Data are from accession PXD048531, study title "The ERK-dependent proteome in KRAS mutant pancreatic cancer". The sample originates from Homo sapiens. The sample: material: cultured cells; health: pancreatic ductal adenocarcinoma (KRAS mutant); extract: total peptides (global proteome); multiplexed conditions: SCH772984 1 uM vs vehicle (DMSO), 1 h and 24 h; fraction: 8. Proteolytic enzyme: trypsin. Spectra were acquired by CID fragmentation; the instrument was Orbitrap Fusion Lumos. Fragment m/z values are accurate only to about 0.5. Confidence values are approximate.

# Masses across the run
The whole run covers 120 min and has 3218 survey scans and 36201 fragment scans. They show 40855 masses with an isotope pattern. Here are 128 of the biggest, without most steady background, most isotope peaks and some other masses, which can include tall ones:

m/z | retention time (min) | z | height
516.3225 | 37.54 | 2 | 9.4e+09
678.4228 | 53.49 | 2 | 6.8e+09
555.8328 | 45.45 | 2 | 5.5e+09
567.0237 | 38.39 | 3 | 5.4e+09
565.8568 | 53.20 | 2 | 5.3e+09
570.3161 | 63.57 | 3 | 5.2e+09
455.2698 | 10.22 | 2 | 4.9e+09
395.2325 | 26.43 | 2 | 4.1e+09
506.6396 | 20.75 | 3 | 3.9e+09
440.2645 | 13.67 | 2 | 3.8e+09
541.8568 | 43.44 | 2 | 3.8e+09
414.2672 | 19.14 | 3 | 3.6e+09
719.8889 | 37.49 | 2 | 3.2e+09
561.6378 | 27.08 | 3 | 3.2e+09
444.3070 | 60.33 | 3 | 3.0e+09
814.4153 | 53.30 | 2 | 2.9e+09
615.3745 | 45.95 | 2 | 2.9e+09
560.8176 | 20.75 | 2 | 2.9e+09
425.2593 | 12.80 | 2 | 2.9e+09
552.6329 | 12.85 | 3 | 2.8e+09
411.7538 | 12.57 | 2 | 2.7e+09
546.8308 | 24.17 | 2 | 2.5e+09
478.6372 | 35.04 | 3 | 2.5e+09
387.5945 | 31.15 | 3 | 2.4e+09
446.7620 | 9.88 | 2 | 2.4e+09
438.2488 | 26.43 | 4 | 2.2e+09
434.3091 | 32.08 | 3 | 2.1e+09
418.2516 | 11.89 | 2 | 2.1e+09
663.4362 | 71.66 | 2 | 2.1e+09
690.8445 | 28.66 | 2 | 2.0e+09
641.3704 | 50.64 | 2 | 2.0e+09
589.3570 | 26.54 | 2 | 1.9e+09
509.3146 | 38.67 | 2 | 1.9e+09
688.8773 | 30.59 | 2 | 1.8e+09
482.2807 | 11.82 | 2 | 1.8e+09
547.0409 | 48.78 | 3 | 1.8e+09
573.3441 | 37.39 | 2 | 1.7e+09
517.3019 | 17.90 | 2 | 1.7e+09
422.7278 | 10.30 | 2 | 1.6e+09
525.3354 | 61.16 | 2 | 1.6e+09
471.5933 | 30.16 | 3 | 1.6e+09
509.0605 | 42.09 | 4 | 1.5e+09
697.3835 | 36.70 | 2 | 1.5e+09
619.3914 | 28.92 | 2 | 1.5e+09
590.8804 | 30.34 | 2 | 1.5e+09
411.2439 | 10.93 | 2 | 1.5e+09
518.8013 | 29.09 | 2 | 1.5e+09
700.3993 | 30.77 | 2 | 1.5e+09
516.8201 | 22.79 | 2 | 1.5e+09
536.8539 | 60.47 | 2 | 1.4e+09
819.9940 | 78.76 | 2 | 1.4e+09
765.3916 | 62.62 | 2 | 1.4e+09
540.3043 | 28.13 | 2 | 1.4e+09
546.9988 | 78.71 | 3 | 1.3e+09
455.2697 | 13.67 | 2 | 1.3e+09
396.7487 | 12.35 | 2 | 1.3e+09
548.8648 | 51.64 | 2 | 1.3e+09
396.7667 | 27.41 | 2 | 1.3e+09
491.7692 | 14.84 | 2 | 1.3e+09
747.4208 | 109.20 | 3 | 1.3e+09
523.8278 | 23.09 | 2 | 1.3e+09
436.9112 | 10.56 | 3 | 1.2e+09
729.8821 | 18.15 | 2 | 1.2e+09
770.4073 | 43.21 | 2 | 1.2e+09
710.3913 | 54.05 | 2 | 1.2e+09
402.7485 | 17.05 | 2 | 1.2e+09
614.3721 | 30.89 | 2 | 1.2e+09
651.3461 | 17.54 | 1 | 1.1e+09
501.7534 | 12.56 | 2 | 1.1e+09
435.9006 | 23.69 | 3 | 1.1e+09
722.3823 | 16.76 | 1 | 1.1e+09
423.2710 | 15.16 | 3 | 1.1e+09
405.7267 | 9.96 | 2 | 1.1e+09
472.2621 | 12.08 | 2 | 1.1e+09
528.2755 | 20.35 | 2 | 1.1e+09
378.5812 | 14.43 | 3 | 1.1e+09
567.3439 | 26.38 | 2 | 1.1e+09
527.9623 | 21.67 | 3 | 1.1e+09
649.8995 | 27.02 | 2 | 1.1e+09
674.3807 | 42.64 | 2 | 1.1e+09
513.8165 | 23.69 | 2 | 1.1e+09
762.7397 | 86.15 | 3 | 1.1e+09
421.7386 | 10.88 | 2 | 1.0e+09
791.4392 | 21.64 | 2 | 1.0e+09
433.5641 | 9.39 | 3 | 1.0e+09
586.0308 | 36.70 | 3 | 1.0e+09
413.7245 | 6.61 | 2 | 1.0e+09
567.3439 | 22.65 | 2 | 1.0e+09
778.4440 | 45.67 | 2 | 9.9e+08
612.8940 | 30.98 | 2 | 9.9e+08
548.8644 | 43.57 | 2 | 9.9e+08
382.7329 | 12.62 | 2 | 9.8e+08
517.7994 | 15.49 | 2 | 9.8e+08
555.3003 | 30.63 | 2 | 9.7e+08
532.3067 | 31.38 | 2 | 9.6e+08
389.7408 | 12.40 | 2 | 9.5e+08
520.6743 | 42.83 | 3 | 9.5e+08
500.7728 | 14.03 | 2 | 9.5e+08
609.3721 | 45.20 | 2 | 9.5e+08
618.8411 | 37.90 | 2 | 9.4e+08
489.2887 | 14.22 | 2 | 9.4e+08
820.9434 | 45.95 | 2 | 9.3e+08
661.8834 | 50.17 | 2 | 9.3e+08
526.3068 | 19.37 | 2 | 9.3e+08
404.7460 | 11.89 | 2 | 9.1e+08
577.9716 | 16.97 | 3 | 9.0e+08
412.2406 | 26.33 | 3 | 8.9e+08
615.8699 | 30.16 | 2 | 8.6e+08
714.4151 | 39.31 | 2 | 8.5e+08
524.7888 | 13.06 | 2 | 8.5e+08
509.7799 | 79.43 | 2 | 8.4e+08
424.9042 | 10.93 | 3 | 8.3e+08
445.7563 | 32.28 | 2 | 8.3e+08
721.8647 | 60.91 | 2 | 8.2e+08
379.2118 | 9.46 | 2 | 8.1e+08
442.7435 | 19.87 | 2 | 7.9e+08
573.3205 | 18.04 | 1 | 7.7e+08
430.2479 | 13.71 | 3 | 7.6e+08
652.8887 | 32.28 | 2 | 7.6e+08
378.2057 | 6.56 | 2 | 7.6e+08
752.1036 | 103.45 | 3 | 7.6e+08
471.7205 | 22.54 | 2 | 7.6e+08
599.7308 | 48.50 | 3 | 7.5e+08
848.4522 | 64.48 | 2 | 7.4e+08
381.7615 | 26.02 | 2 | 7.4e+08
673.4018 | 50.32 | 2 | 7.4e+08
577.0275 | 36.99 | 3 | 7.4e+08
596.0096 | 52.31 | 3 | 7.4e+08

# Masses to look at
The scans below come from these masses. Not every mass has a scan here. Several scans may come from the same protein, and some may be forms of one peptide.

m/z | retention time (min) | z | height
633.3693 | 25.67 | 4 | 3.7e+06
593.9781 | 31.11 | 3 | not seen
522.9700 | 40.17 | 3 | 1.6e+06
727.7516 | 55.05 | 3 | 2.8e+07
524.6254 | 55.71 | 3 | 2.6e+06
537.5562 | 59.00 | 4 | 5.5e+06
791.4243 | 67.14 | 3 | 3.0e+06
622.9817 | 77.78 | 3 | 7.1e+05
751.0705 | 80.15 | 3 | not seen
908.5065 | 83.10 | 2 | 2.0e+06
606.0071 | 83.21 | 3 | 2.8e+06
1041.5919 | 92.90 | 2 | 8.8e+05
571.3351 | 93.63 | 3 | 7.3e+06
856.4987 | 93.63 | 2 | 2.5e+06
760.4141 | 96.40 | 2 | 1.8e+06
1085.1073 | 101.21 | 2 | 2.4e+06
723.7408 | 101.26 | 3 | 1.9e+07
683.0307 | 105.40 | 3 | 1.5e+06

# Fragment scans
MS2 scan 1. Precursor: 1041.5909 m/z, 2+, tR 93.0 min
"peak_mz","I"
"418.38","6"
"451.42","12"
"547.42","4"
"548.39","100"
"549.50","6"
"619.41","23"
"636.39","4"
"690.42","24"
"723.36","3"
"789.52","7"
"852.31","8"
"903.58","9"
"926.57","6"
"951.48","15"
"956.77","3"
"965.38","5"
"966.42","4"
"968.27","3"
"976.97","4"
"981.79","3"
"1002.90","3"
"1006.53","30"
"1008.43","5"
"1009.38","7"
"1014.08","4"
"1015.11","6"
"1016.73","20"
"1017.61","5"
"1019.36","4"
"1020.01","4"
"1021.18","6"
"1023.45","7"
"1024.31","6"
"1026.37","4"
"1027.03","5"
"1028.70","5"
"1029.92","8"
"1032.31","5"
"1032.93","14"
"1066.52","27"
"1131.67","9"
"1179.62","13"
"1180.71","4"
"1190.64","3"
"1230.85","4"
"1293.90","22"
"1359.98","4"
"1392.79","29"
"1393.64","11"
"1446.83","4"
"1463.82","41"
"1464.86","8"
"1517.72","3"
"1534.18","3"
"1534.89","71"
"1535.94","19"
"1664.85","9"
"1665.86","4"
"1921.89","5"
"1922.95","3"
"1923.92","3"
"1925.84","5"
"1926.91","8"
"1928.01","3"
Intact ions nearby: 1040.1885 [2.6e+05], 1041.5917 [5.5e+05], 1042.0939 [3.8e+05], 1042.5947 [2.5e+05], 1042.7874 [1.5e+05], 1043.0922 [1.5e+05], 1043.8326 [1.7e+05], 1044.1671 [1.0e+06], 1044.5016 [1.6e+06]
Fragment matches:
451.42 → y1
548.39 → y2
619.41 → y3
690.42 → y4
789.52 → y5
903.58 → y6
1016.73 → y7
1131.67 → y8
1230.85 → y9
1664.85 → y13
418.38 → b1
636.39 → b3
723.36 → b4
852.31 → b5
951.48 → b6
1066.52 → b7
1179.62 → b8
1392.79 → b10
1463.82 → b11
1534.89 → b12
1517.72 → b12-17
1032.93 → prec-18^2
549.50 → y2 isotope
1017.61 → y7 isotope
1180.71 → b8 isotope
1393.64 → b10 isotope
1464.86 → b11 isotope
1535.94 → b12 isotope
1665.86 → y13 isotope
Suggested sequence: [TMTpro]-ISMSEVDLNVAAPK[TMTpro] (confidence 0.99)
From: Neuroblast differentiation-associated protein AHNAK (AHNAK, Q09666)

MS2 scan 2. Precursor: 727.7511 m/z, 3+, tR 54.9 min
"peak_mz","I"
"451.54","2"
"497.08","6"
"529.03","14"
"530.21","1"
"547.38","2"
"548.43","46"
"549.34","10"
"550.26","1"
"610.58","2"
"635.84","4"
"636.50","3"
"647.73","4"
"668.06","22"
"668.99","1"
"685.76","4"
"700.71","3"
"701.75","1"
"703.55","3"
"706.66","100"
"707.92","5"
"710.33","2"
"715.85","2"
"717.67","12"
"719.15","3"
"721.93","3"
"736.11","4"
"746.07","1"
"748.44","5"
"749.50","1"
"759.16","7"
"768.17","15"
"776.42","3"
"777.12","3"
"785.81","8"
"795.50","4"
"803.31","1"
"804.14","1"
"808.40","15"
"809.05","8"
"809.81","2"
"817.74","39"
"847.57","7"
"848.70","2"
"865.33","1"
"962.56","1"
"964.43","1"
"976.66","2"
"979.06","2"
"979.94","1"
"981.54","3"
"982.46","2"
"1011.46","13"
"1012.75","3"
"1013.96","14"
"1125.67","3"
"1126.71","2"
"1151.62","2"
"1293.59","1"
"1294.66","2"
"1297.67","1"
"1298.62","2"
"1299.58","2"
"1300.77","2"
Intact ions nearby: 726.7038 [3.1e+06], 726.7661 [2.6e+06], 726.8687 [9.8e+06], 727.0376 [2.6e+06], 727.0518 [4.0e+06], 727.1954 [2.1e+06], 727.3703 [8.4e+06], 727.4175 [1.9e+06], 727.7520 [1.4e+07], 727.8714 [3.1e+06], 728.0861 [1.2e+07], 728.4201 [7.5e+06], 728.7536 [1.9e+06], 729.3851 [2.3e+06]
Fragment matches:
548.43 → y2
748.44 → y4
847.57 → y5
962.56 → y6
1125.67 → y7
1297.67 → y9
529.03 → b4^2
610.58 → b5^2
668.06 → b6^2
717.67 → b7^2
768.17 → b8^2
817.74 → b9^2
808.40 → b9-18^2
549.34 → y2 isotope
749.50 → y4 isotope
848.70 → y5 isotope
1126.71 → y7 isotope
Suggested sequence: [TMTpro]-M[Oxidation]K[TMTpro]GDYDVTVPK[TMTpro] (confidence 0.99)
From: Neuroblast differentiation-associated protein AHNAK (AHNAK, Q09666)

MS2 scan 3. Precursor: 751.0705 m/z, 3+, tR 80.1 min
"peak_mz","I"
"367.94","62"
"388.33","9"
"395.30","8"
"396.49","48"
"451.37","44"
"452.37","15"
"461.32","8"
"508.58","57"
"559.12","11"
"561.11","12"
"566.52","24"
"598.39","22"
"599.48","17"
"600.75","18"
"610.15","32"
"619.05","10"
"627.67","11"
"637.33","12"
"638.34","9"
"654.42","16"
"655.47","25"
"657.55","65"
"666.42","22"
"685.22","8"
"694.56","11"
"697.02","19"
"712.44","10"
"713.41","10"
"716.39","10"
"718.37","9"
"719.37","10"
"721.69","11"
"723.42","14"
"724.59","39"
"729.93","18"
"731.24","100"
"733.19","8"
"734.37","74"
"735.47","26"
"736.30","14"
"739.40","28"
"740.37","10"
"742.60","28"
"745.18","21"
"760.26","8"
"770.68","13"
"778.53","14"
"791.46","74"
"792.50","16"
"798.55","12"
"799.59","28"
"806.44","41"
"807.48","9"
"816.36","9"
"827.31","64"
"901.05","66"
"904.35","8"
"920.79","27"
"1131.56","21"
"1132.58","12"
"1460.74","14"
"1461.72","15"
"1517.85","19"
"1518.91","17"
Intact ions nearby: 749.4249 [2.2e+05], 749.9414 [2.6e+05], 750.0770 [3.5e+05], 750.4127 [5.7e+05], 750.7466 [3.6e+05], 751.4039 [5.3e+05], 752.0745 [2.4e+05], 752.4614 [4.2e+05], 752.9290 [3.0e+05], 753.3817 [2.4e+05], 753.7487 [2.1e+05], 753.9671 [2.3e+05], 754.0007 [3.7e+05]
Fragment matches:
451.37 → y1
508.58 → y2
637.33 → y3
734.37 → y4
367.94 → y4^2
791.46 → y5
396.49 → y5^2
561.11 → y8^2
723.42 → y11^2
816.36 → y13^2
806.44 → b5
1131.56 → b8
566.52 → b8^2
610.15 → b9^2
1460.74 → b11
731.24 → b11^2
1517.85 → b12
901.05 → b15^2
716.39 → y4-18
718.37 → b4-17
657.55 → b10-18^2
745.18 → prec-18^3
452.37 → y1 isotope
792.50 → y5 isotope
807.48 → b5 isotope
1132.58 → b8 isotope
1461.72 → b11 isotope
1518.91 → b12 isotope
Suggested sequence: [TMTpro]-VDTN[Deamidated]APDLSLEGPEGK[TMTpro] (confidence 0.95)
From: Neuroblast differentiation-associated protein AHNAK (AHNAK, Q09666)

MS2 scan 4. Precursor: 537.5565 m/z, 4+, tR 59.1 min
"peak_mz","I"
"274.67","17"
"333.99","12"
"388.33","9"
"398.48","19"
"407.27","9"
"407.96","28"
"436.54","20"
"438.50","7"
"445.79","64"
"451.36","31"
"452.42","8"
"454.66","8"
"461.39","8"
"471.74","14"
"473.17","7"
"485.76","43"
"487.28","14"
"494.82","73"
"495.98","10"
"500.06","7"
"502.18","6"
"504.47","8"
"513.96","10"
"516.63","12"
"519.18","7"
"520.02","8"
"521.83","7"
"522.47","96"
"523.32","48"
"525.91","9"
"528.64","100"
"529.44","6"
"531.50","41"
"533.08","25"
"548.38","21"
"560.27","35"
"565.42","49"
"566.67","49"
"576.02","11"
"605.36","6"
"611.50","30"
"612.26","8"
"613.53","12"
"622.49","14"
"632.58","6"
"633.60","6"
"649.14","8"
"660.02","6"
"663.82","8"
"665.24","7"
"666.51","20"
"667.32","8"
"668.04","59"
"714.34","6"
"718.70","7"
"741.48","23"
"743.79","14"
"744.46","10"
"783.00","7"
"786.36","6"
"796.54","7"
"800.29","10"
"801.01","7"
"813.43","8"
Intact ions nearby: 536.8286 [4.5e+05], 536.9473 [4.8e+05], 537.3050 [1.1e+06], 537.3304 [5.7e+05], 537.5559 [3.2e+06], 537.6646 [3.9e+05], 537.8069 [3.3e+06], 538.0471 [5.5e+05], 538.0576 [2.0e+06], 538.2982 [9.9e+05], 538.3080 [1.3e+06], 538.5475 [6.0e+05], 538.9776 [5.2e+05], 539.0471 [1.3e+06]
Fragment matches:
451.36 → y1
565.42 → y2
666.51 → y3
333.99 → y3^2
813.43 → y4
504.47 → b2
576.02 → b7^2
611.50 → b8^2
668.04 → b9^2
445.79 → b9^3
741.48 → b10^2
494.82 → b10^3
528.64 → b11^3
548.38 → y2-17
796.54 → y4-17
487.28 → b2-17
452.42 → y1 isotope
667.32 → y3 isotope
Suggested sequence: [TMTpro]-QAVHC[Carbamidomethyl]IHAIFTNK[TMTpro] (confidence 0.99)
From: Sister chromatid cohesion protein PDS5 homolog A (PDS5A, Q29RF7)

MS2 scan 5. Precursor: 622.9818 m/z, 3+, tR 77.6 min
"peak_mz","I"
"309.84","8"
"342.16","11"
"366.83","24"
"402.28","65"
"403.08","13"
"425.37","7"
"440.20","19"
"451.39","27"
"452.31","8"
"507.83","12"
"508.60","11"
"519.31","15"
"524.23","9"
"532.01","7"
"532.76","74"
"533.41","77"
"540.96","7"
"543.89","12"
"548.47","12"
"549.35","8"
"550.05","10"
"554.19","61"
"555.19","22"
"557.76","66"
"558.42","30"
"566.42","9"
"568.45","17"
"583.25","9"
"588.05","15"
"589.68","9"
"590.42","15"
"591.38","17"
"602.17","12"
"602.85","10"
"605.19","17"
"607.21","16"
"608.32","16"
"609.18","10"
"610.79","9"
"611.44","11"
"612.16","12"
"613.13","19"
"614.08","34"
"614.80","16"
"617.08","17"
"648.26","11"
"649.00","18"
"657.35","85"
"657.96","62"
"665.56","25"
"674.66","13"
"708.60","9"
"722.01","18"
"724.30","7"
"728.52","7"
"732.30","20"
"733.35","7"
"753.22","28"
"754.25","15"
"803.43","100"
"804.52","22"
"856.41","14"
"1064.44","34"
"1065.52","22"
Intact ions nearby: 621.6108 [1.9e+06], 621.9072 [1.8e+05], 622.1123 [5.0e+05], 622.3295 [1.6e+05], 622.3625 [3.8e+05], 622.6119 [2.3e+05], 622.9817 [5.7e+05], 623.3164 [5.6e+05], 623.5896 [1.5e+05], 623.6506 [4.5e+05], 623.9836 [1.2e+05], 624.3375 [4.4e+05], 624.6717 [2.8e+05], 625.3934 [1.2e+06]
Fragment matches:
342.16 → y2
554.19 → y4
753.22 → y6
1064.44 → y9
532.76 → y9^2
568.45 → y10^2
519.31 → b2
803.43 → b5
402.28 → b5^2
557.76 → b8^2
657.35 → b10^2
856.41 → b13^2
607.21 → y5-18
590.42 → a3
732.30 → y13^2 or b4
555.19 → y4 isotope
754.25 → y6 isotope
804.52 → b5 isotope
1065.52 → y9 isotope
Suggested sequence: [TMTpro]-VDVNAPDVQAPDWH (confidence 0.90)
From: Neuroblast differentiation-associated protein AHNAK (AHNAK, Q09666)

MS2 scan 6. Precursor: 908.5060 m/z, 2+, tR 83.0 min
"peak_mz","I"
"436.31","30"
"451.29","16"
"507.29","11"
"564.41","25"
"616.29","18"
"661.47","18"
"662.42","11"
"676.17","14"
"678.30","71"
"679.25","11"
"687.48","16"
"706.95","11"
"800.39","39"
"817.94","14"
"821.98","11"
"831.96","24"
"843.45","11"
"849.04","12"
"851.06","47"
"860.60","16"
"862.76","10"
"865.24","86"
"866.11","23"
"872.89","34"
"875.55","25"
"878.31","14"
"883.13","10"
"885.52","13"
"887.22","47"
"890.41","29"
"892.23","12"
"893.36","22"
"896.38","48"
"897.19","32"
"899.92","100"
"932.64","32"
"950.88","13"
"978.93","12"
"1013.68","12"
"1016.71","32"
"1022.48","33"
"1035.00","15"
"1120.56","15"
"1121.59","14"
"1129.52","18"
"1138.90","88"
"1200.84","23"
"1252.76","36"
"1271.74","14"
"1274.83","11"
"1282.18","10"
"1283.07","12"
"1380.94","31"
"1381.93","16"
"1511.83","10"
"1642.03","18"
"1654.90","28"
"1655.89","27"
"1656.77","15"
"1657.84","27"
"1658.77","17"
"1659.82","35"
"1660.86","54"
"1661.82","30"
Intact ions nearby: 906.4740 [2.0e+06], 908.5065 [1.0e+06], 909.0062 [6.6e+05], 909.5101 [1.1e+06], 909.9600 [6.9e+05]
Fragment matches:
616.29 → y5
687.48 → y6
800.39 → y7
1138.90 → y10
1252.76 → y11
1380.94 → y12
436.31 → b1
564.41 → b2
678.30 → b3
1016.71 → b6
1129.52 → b7
1200.84 → b8
1271.74 → b9
1642.03 → b12
661.47 → b3-17
885.52 → b5-18
875.55 → a5
899.92 → prec-18^2
679.25 → b3 isotope
1381.93 → y12 isotope
Suggested sequence: [TMTpro]-MQNPQILAALQER (confidence 0.99)
From: Nucleosome assembly protein 1-like 1 (NAP1L1, P55209)

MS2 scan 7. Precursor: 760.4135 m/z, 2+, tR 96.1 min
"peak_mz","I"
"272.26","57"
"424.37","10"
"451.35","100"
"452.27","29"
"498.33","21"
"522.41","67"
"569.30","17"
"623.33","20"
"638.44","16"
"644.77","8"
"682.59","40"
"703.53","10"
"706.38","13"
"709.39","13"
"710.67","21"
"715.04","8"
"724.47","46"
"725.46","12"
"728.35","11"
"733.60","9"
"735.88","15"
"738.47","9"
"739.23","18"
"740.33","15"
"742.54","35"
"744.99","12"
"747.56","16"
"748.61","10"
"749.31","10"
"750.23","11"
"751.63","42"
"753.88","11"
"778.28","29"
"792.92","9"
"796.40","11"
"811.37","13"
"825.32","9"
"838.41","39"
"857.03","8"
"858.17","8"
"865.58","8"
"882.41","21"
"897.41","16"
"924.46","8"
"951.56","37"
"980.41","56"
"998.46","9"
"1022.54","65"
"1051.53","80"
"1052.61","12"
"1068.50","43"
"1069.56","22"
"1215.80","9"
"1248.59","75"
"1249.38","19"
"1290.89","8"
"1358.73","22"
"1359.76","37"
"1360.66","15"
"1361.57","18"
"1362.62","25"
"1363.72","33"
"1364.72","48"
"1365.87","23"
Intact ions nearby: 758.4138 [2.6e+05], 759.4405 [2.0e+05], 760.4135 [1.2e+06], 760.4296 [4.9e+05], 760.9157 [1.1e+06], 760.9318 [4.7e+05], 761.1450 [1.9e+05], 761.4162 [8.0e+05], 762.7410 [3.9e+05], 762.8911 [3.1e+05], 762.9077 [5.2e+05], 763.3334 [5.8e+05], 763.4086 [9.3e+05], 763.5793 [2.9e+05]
Fragment matches:
272.26 → y2
498.33 → y4
569.30 → y5
811.37 → y7
882.41 → y8
1068.50 → y9
452.27 → b1
638.44 → b2
709.39 → b3
838.41 → b4
951.56 → b5
1022.54 → b6
1248.59 → b8
1051.53 → y9-17
424.37 → a1
751.63 → prec-18^2
1052.61 → y9-17 isotope
1069.56 → y9 isotope
Suggested sequence: [TMTpro]-FWAELAPEPR (confidence 0.99)
From: UDP-N-acetylhexosamine pyrophosphorylase-like protein 1 (UAP1L1, Q3KQV9)

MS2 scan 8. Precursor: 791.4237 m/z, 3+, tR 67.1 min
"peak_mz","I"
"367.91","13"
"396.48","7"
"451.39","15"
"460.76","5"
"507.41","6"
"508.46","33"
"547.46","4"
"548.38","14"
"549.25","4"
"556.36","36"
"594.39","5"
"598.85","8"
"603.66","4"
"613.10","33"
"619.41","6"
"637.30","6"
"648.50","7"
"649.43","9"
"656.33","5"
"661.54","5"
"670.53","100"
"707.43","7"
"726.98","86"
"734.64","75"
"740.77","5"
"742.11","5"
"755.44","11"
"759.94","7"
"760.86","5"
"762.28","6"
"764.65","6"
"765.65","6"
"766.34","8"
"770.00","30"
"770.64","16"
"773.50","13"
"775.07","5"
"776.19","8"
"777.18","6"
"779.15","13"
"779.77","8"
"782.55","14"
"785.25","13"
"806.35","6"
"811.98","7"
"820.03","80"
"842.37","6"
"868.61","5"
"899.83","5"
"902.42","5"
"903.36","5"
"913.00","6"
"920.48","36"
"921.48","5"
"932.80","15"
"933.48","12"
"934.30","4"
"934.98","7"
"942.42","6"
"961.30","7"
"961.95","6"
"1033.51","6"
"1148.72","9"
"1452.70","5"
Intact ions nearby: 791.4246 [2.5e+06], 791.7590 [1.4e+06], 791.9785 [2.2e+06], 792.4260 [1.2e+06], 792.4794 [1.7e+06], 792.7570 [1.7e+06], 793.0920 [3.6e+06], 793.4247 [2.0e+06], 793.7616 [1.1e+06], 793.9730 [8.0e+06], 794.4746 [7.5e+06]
Fragment matches:
451.39 → y1
508.46 → y2
734.64 → y4
367.91 → y4^2
396.48 → y5^2
920.48 → y6
1148.72 → y8
656.33 → b3
755.44 → b4
842.37 → b5
556.36 → b8^2
613.10 → b9^2
670.53 → b10^2
1452.70 → b11
726.98 → b11^2
820.03 → b13^2
868.61 → b14^2
932.80 → b15^2
619.41 → y3-18
773.50 → y5-18
782.55 → b12-18^2
921.48 → y6 isotope
Suggested sequence: [TMTpro]-HVDVSGPDIDIEGPEGK[TMTpro] (confidence 0.99)
From: Neuroblast differentiation-associated protein AHNAK (AHNAK, Q09666)

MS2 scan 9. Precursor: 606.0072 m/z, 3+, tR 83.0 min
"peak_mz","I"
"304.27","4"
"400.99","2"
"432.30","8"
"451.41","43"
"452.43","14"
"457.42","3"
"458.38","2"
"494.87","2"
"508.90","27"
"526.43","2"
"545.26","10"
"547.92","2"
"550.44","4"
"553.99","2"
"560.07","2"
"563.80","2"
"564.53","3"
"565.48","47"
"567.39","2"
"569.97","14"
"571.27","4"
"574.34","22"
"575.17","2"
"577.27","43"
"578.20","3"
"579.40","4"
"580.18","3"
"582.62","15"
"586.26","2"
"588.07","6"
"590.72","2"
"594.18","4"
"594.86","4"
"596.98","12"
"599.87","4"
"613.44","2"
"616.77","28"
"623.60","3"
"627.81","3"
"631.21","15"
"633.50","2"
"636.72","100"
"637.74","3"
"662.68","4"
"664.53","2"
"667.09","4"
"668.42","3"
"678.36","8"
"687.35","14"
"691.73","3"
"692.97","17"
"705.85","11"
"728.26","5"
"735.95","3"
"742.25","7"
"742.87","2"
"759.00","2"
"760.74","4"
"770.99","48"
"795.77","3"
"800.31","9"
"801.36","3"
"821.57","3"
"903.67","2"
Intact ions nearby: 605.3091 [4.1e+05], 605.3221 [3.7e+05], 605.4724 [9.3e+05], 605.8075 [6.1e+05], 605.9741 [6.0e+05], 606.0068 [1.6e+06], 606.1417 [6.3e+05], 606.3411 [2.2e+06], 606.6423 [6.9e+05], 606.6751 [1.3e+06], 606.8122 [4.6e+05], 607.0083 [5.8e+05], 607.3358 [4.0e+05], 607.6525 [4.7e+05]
Same neutral mass as scan 6, in a different charge state and at about the same time. Recurring here: that scan's b3, y6 and y7.
Fragment matches:
304.27 → y2
432.30 → y3
545.26 → y4
687.35 → y6
800.31 → y7
457.42 → y8^2
569.97 → y10^2
678.36 → b3
508.90 → b6^2
565.48 → b7^2
636.72 → b9^2
692.97 → b10^2
801.36 → y7 isotope
Suggested sequence: [TMTpro]-MQNPQILAALQER (confidence 0.90)
From: Nucleosome assembly protein 1-like 1 (NAP1L1, P55209)

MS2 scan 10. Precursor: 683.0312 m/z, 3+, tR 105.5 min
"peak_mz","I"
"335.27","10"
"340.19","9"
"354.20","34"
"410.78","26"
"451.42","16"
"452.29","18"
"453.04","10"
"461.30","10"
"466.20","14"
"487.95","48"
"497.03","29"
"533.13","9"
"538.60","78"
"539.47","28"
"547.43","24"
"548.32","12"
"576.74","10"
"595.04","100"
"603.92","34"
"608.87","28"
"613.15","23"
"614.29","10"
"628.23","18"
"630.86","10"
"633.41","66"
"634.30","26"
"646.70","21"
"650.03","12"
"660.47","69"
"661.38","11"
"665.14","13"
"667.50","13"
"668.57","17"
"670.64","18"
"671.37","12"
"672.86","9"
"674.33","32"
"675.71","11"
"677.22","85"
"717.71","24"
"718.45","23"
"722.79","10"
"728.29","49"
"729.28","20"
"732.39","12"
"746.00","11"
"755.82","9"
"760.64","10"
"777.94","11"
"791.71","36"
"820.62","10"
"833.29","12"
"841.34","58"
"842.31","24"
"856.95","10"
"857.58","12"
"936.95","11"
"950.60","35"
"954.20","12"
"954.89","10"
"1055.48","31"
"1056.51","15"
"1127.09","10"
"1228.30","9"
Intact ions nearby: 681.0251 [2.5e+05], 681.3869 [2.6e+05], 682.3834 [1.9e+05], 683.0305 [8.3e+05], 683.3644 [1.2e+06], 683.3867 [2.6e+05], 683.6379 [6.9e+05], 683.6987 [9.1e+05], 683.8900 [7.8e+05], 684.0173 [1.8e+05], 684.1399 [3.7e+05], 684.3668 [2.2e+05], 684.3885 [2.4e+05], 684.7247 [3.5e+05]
Fragment matches:
335.27 → y2
466.20 → y3
613.15 → y4
728.29 → y5
841.34 → y6
1055.48 → y8
354.20 → b4^2
820.62 → b5
410.78 → b5^2
461.30 → b6^2
497.03 → b7^2
547.43 → b8^2
603.92 → b9^2
660.47 → b10^2
791.71 → b12^2
856.95 → b13^2
936.95 → b14^2
487.95 → b7-18^2
595.04 → b9-18^2
677.22 → prec-18^3
729.28 → y5 isotope
842.31 → y6 isotope
1056.51 → y8 isotope
Suggested sequence: [TMTpro]-PHPAITATLLDFMC[Carbamidomethyl]R (confidence 0.99)
From: Integrator complex subunit 3 (INTS3, Q68E01)

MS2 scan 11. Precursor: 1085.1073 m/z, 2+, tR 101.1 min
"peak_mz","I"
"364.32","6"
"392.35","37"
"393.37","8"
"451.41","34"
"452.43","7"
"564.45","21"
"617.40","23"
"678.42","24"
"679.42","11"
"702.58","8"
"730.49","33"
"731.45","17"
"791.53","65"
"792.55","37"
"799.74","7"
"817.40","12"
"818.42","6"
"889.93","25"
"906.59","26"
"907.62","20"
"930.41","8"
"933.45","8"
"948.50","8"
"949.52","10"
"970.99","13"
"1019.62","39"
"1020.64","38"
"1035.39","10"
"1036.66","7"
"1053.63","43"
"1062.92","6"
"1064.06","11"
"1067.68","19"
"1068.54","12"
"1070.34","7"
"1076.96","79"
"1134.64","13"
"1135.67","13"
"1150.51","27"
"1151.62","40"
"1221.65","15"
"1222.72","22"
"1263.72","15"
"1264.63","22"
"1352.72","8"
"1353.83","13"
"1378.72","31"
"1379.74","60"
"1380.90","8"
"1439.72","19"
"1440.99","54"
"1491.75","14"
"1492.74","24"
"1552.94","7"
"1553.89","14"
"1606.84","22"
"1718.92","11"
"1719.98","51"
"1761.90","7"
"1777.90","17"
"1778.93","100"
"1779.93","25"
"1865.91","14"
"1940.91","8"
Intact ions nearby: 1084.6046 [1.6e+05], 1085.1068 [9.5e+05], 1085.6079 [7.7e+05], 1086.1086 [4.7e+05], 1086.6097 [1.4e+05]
Fragment matches:
451.41 → y1
564.45 → y2
678.42 → y3
791.53 → y4
906.59 → y5
1019.62 → y6
1134.64 → y7
1221.65 → y8
1352.72 → y9
1439.72 → y10
1552.94 → y11
1777.90 → y13
392.35 → b1
617.40 → b3
730.49 → b4
817.40 → b5
948.50 → b6
1150.51 → b8
1263.72 → b9
1378.72 → b10
1491.75 → b11
1718.92 → b13
930.41 → b6-18
364.32 → a1
702.58 → a4
1076.96 → prec-17^2
393.37 → b1 isotope
452.43 → y1 isotope
679.42 → y3 isotope
731.45 → b4 isotope
792.55 → y4 isotope
818.42 → b5 isotope
Suggested sequence: [TMTpro]-SPQISMSDIDLNLK[TMTpro] (confidence 0.99)
From: Neuroblast differentiation-associated protein AHNAK (AHNAK, Q09666)

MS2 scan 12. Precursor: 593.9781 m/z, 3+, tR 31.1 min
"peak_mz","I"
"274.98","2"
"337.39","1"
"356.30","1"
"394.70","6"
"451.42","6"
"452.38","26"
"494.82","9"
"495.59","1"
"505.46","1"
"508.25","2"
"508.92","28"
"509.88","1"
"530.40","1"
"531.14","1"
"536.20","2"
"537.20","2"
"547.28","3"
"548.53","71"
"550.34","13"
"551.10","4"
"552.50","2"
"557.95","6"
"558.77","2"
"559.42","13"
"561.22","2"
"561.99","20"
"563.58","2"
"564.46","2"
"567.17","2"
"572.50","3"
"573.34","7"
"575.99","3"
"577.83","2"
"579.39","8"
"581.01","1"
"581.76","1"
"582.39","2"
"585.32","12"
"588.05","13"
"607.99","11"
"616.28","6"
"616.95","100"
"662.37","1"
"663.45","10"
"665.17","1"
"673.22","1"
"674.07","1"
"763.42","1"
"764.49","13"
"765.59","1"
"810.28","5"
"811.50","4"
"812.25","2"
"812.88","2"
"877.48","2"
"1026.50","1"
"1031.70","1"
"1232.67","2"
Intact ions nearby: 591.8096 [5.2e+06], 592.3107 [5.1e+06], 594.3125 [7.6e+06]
Fragment matches:
451.42 → y1
548.53 → y2
663.45 → y3
764.49 → y4
394.70 → b4^2
452.38 → b5^2
508.92 → b6^2
559.42 → b7^2
616.95 → b8^2
550.34 → b7-18^2
607.99 → b8-18^2
508.25 → a2
588.05 → prec-18^3
765.59 → y4 isotope
Suggested sequence: [TMTpro]-AC[Carbamidomethyl]HDDITDPK[TMTpro] (confidence 0.99)
From: Calcium-activated potassium channel subunit alpha-1 (KCNMA1, Q12791)

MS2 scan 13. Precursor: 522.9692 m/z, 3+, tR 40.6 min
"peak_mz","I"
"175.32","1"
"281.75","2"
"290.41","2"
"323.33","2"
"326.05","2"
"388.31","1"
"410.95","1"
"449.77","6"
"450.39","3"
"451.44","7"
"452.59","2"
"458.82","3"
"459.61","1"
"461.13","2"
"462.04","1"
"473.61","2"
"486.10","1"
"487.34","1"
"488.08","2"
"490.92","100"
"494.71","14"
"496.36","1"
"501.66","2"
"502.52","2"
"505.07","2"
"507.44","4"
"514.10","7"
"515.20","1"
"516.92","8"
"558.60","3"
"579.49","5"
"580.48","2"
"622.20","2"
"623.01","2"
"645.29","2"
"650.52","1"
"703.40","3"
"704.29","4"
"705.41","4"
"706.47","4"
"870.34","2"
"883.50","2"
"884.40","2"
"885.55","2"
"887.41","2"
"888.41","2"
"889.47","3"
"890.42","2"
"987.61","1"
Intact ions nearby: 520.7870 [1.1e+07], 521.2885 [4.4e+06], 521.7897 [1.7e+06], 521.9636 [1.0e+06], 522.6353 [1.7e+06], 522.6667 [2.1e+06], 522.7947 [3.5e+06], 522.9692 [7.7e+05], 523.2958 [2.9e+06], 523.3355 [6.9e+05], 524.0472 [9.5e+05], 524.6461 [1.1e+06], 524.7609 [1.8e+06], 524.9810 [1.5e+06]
Fragment matches:
451.44 → y1
507.44 → b2
579.49 → y8-18^2
516.92 → prec-18^3
452.59 → y1 isotope
Suggested sequence: [TMTpro]-SDGPDNIIK[TMTpro] (confidence 0.25)
From: Piezo-type mechanosensitive ion channel component 2 (PIEZO2, Q9H5I5), if the peptide is right

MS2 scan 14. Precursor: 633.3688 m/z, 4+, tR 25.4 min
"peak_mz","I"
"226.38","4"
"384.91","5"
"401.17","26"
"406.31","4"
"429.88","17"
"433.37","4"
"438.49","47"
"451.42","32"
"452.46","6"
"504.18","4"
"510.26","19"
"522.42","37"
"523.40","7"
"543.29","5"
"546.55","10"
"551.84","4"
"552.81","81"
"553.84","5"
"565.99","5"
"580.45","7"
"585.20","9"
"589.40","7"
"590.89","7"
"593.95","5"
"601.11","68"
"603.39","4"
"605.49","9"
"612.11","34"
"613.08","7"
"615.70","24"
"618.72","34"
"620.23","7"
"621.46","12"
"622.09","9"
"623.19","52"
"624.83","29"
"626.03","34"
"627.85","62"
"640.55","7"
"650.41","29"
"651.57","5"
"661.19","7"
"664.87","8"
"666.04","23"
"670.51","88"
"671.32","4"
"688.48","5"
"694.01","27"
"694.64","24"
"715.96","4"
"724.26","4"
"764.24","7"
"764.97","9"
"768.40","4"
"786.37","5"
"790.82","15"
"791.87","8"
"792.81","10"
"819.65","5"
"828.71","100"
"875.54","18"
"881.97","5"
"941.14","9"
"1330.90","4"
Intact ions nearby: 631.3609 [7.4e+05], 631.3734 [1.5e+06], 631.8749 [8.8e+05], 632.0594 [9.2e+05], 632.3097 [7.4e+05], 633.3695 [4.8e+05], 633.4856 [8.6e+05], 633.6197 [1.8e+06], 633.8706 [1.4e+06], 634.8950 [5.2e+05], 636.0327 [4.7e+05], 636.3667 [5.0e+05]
Fragment matches:
451.42 → y1
226.38 → y1^2
522.42 → y2
650.41 → y3
875.54 → y5
438.49 → y5^2
1330.90 → y9
666.04 → y9^2
881.97 → y10^2
406.31 → b1
768.40 → b4
384.91 → b4^2
601.11 → b5^2
510.26 → b8^3
828.71 → b9^2
552.81 → b9^3
585.20 → b10^3
941.14 → b11^2
627.85 → b11^3
670.51 → b12^3
433.37 → y1-18
819.65 → b9-18^2
452.46 → y1 isotope
523.40 → y2 isotope
651.57 → y3 isotope
Suggested sequence: [TMTpro]-TPHQK[TMTpro]PTEQPQQAK[TMTpro] (confidence 0.99)
From: NFX1-type zinc finger-containing protein 1 (ZNFX1, Q9P2E3)

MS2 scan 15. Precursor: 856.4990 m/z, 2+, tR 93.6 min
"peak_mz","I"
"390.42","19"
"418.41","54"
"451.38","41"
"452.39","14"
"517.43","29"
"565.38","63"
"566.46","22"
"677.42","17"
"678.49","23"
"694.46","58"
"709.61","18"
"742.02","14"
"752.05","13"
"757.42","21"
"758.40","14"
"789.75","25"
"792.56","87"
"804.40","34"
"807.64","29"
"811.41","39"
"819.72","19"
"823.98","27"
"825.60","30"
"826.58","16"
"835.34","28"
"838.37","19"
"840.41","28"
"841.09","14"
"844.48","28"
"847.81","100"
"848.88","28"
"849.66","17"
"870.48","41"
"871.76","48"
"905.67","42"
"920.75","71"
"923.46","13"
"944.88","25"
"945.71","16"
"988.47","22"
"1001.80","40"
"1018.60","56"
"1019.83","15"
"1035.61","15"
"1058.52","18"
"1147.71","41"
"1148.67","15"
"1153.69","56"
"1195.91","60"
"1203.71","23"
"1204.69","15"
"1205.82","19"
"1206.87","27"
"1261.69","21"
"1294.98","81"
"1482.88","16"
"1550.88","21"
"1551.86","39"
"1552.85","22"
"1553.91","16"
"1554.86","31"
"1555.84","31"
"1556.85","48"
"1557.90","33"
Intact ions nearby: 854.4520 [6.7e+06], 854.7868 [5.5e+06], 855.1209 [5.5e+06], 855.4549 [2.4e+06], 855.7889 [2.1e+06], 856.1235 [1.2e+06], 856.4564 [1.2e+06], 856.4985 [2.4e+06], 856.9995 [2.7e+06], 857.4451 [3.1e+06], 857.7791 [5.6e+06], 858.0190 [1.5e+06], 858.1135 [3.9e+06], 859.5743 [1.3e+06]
Fragment matches:
451.38 → y1
565.38 → y2
694.46 → y3
807.64 → y4
920.75 → y5
1035.61 → y6
1195.91 → y7
1294.98 → y8
418.41 → b1
517.43 → b2
677.42 → b3
792.56 → b4
905.67 → b5
1018.60 → b6
1147.71 → b7
1261.69 → b8
390.42 → a1
847.81 → prec-18^2
452.39 → y1 isotope
566.46 → y2 isotope
1148.67 → b7 isotope
Suggested sequence: [TMTpro]-IVC[Carbamidomethyl]DLIENK[TMTpro] (confidence 0.99)
From: Unconventional myosin-Ie (MYO1E, Q12965)

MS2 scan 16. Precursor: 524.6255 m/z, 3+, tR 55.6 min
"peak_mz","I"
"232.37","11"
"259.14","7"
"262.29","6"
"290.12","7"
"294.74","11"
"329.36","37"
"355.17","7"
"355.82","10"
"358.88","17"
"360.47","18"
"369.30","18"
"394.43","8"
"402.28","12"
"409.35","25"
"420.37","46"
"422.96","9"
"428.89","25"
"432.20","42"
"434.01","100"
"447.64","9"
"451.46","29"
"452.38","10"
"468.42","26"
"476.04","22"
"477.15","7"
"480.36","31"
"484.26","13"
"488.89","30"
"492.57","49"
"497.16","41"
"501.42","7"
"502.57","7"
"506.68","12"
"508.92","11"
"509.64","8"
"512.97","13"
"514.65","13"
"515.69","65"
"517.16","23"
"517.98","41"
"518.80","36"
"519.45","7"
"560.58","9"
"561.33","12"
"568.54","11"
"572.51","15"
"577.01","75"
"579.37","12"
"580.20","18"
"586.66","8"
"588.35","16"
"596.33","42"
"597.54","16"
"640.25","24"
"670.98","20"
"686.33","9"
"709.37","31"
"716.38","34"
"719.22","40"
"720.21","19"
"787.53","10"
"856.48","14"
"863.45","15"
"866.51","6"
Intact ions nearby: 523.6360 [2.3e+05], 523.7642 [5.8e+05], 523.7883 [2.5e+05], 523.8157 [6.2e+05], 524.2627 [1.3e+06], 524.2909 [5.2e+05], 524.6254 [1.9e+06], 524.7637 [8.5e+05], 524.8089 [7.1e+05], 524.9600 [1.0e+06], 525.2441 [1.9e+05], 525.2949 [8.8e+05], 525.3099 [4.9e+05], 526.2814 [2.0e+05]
Fragment matches:
369.30 → y3
468.42 → y4
596.33 → y5
709.37 → y6
355.17 → y6^2
856.48 → y7
428.89 → y7^2
492.57 → y8^2
577.01 → y10^2
420.37 → b1
517.16 → b2
259.14 → b2^2
588.35 → b3
716.38 → b4
863.45 → b5
432.20 → b5^2
488.89 → b6^2
670.98 → b9^2
519.45 → y9-18^2
Suggested sequence: [TMTpro]-DPAQFLQVHGR (confidence 0.99)
From: CLK4-associating serine/arginine rich protein (CLASRP, Q8N2M8)

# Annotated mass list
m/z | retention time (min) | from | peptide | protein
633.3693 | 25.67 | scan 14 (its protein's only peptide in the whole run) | [TMTpro]-TPHQK[TMTpro]PTEQPQQAK[TMTpro] | ZNFX1 (rests on one peptide)
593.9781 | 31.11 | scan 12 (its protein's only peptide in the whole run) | [TMTpro]-AC[Carbamidomethyl]HDDITDPK[TMTpro] | KCNMA1 (rests on one peptide)
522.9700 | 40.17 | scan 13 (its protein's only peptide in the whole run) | [TMTpro]-SDGPDNIIK[TMTpro] (only a guess) | PIEZO2, if the peptide is right (rests on one peptide)
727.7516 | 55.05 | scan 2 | [TMTpro]-M[Oxidation]K[TMTpro]GDYDVTVPK[TMTpro] | AHNAK
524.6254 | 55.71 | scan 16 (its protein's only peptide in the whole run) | [TMTpro]-DPAQFLQVHGR | CLASRP (rests on one peptide)
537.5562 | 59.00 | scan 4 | [TMTpro]-QAVHC[Carbamidomethyl]IHAIFTNK[TMTpro] | PDS5A
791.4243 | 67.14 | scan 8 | [TMTpro]-HVDVSGPDIDIEGPEGK[TMTpro] | AHNAK
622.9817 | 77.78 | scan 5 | [TMTpro]-VDVNAPDVQAPDWH | AHNAK
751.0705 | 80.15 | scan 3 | [TMTpro]-VDTN[Deamidated]APDLSLEGPEGK[TMTpro] | AHNAK
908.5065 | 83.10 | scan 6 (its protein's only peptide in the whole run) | [TMTpro]-MQNPQILAALQER | NAP1L1 (rests on one peptide)
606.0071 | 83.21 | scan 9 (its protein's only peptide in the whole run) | [TMTpro]-MQNPQILAALQER | NAP1L1 (rests on one peptide)
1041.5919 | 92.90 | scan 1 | [TMTpro]-ISMSEVDLNVAAPK[TMTpro] | AHNAK
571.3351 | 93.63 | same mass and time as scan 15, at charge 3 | [TMTpro]-IVC[Carbamidomethyl]DLIENK[TMTpro] | MYO1E
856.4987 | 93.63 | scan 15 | [TMTpro]-IVC[Carbamidomethyl]DLIENK[TMTpro] | MYO1E
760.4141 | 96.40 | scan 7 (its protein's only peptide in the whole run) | [TMTpro]-FWAELAPEPR | UAP1L1 (rests on one peptide)
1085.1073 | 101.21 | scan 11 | [TMTpro]-SPQISMSDIDLNLK[TMTpro] | AHNAK
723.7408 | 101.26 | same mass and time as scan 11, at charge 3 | [TMTpro]-SPQISMSDIDLNLK[TMTpro] | AHNAK
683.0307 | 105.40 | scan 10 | [TMTpro]-PHPAITATLLDFMC[Carbamidomethyl]R | INTS3

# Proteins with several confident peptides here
- Scans 1, 2, 3, 5, 8 and 11: 6 peptides of Neuroblast differentiation-associated protein AHNAK (AHNAK, Q09666). These scans cover residues 569-582, 1034-1049, 1465-1475, 2419-2435, 2494-2507 and 4516-4529 of its 5890 residues.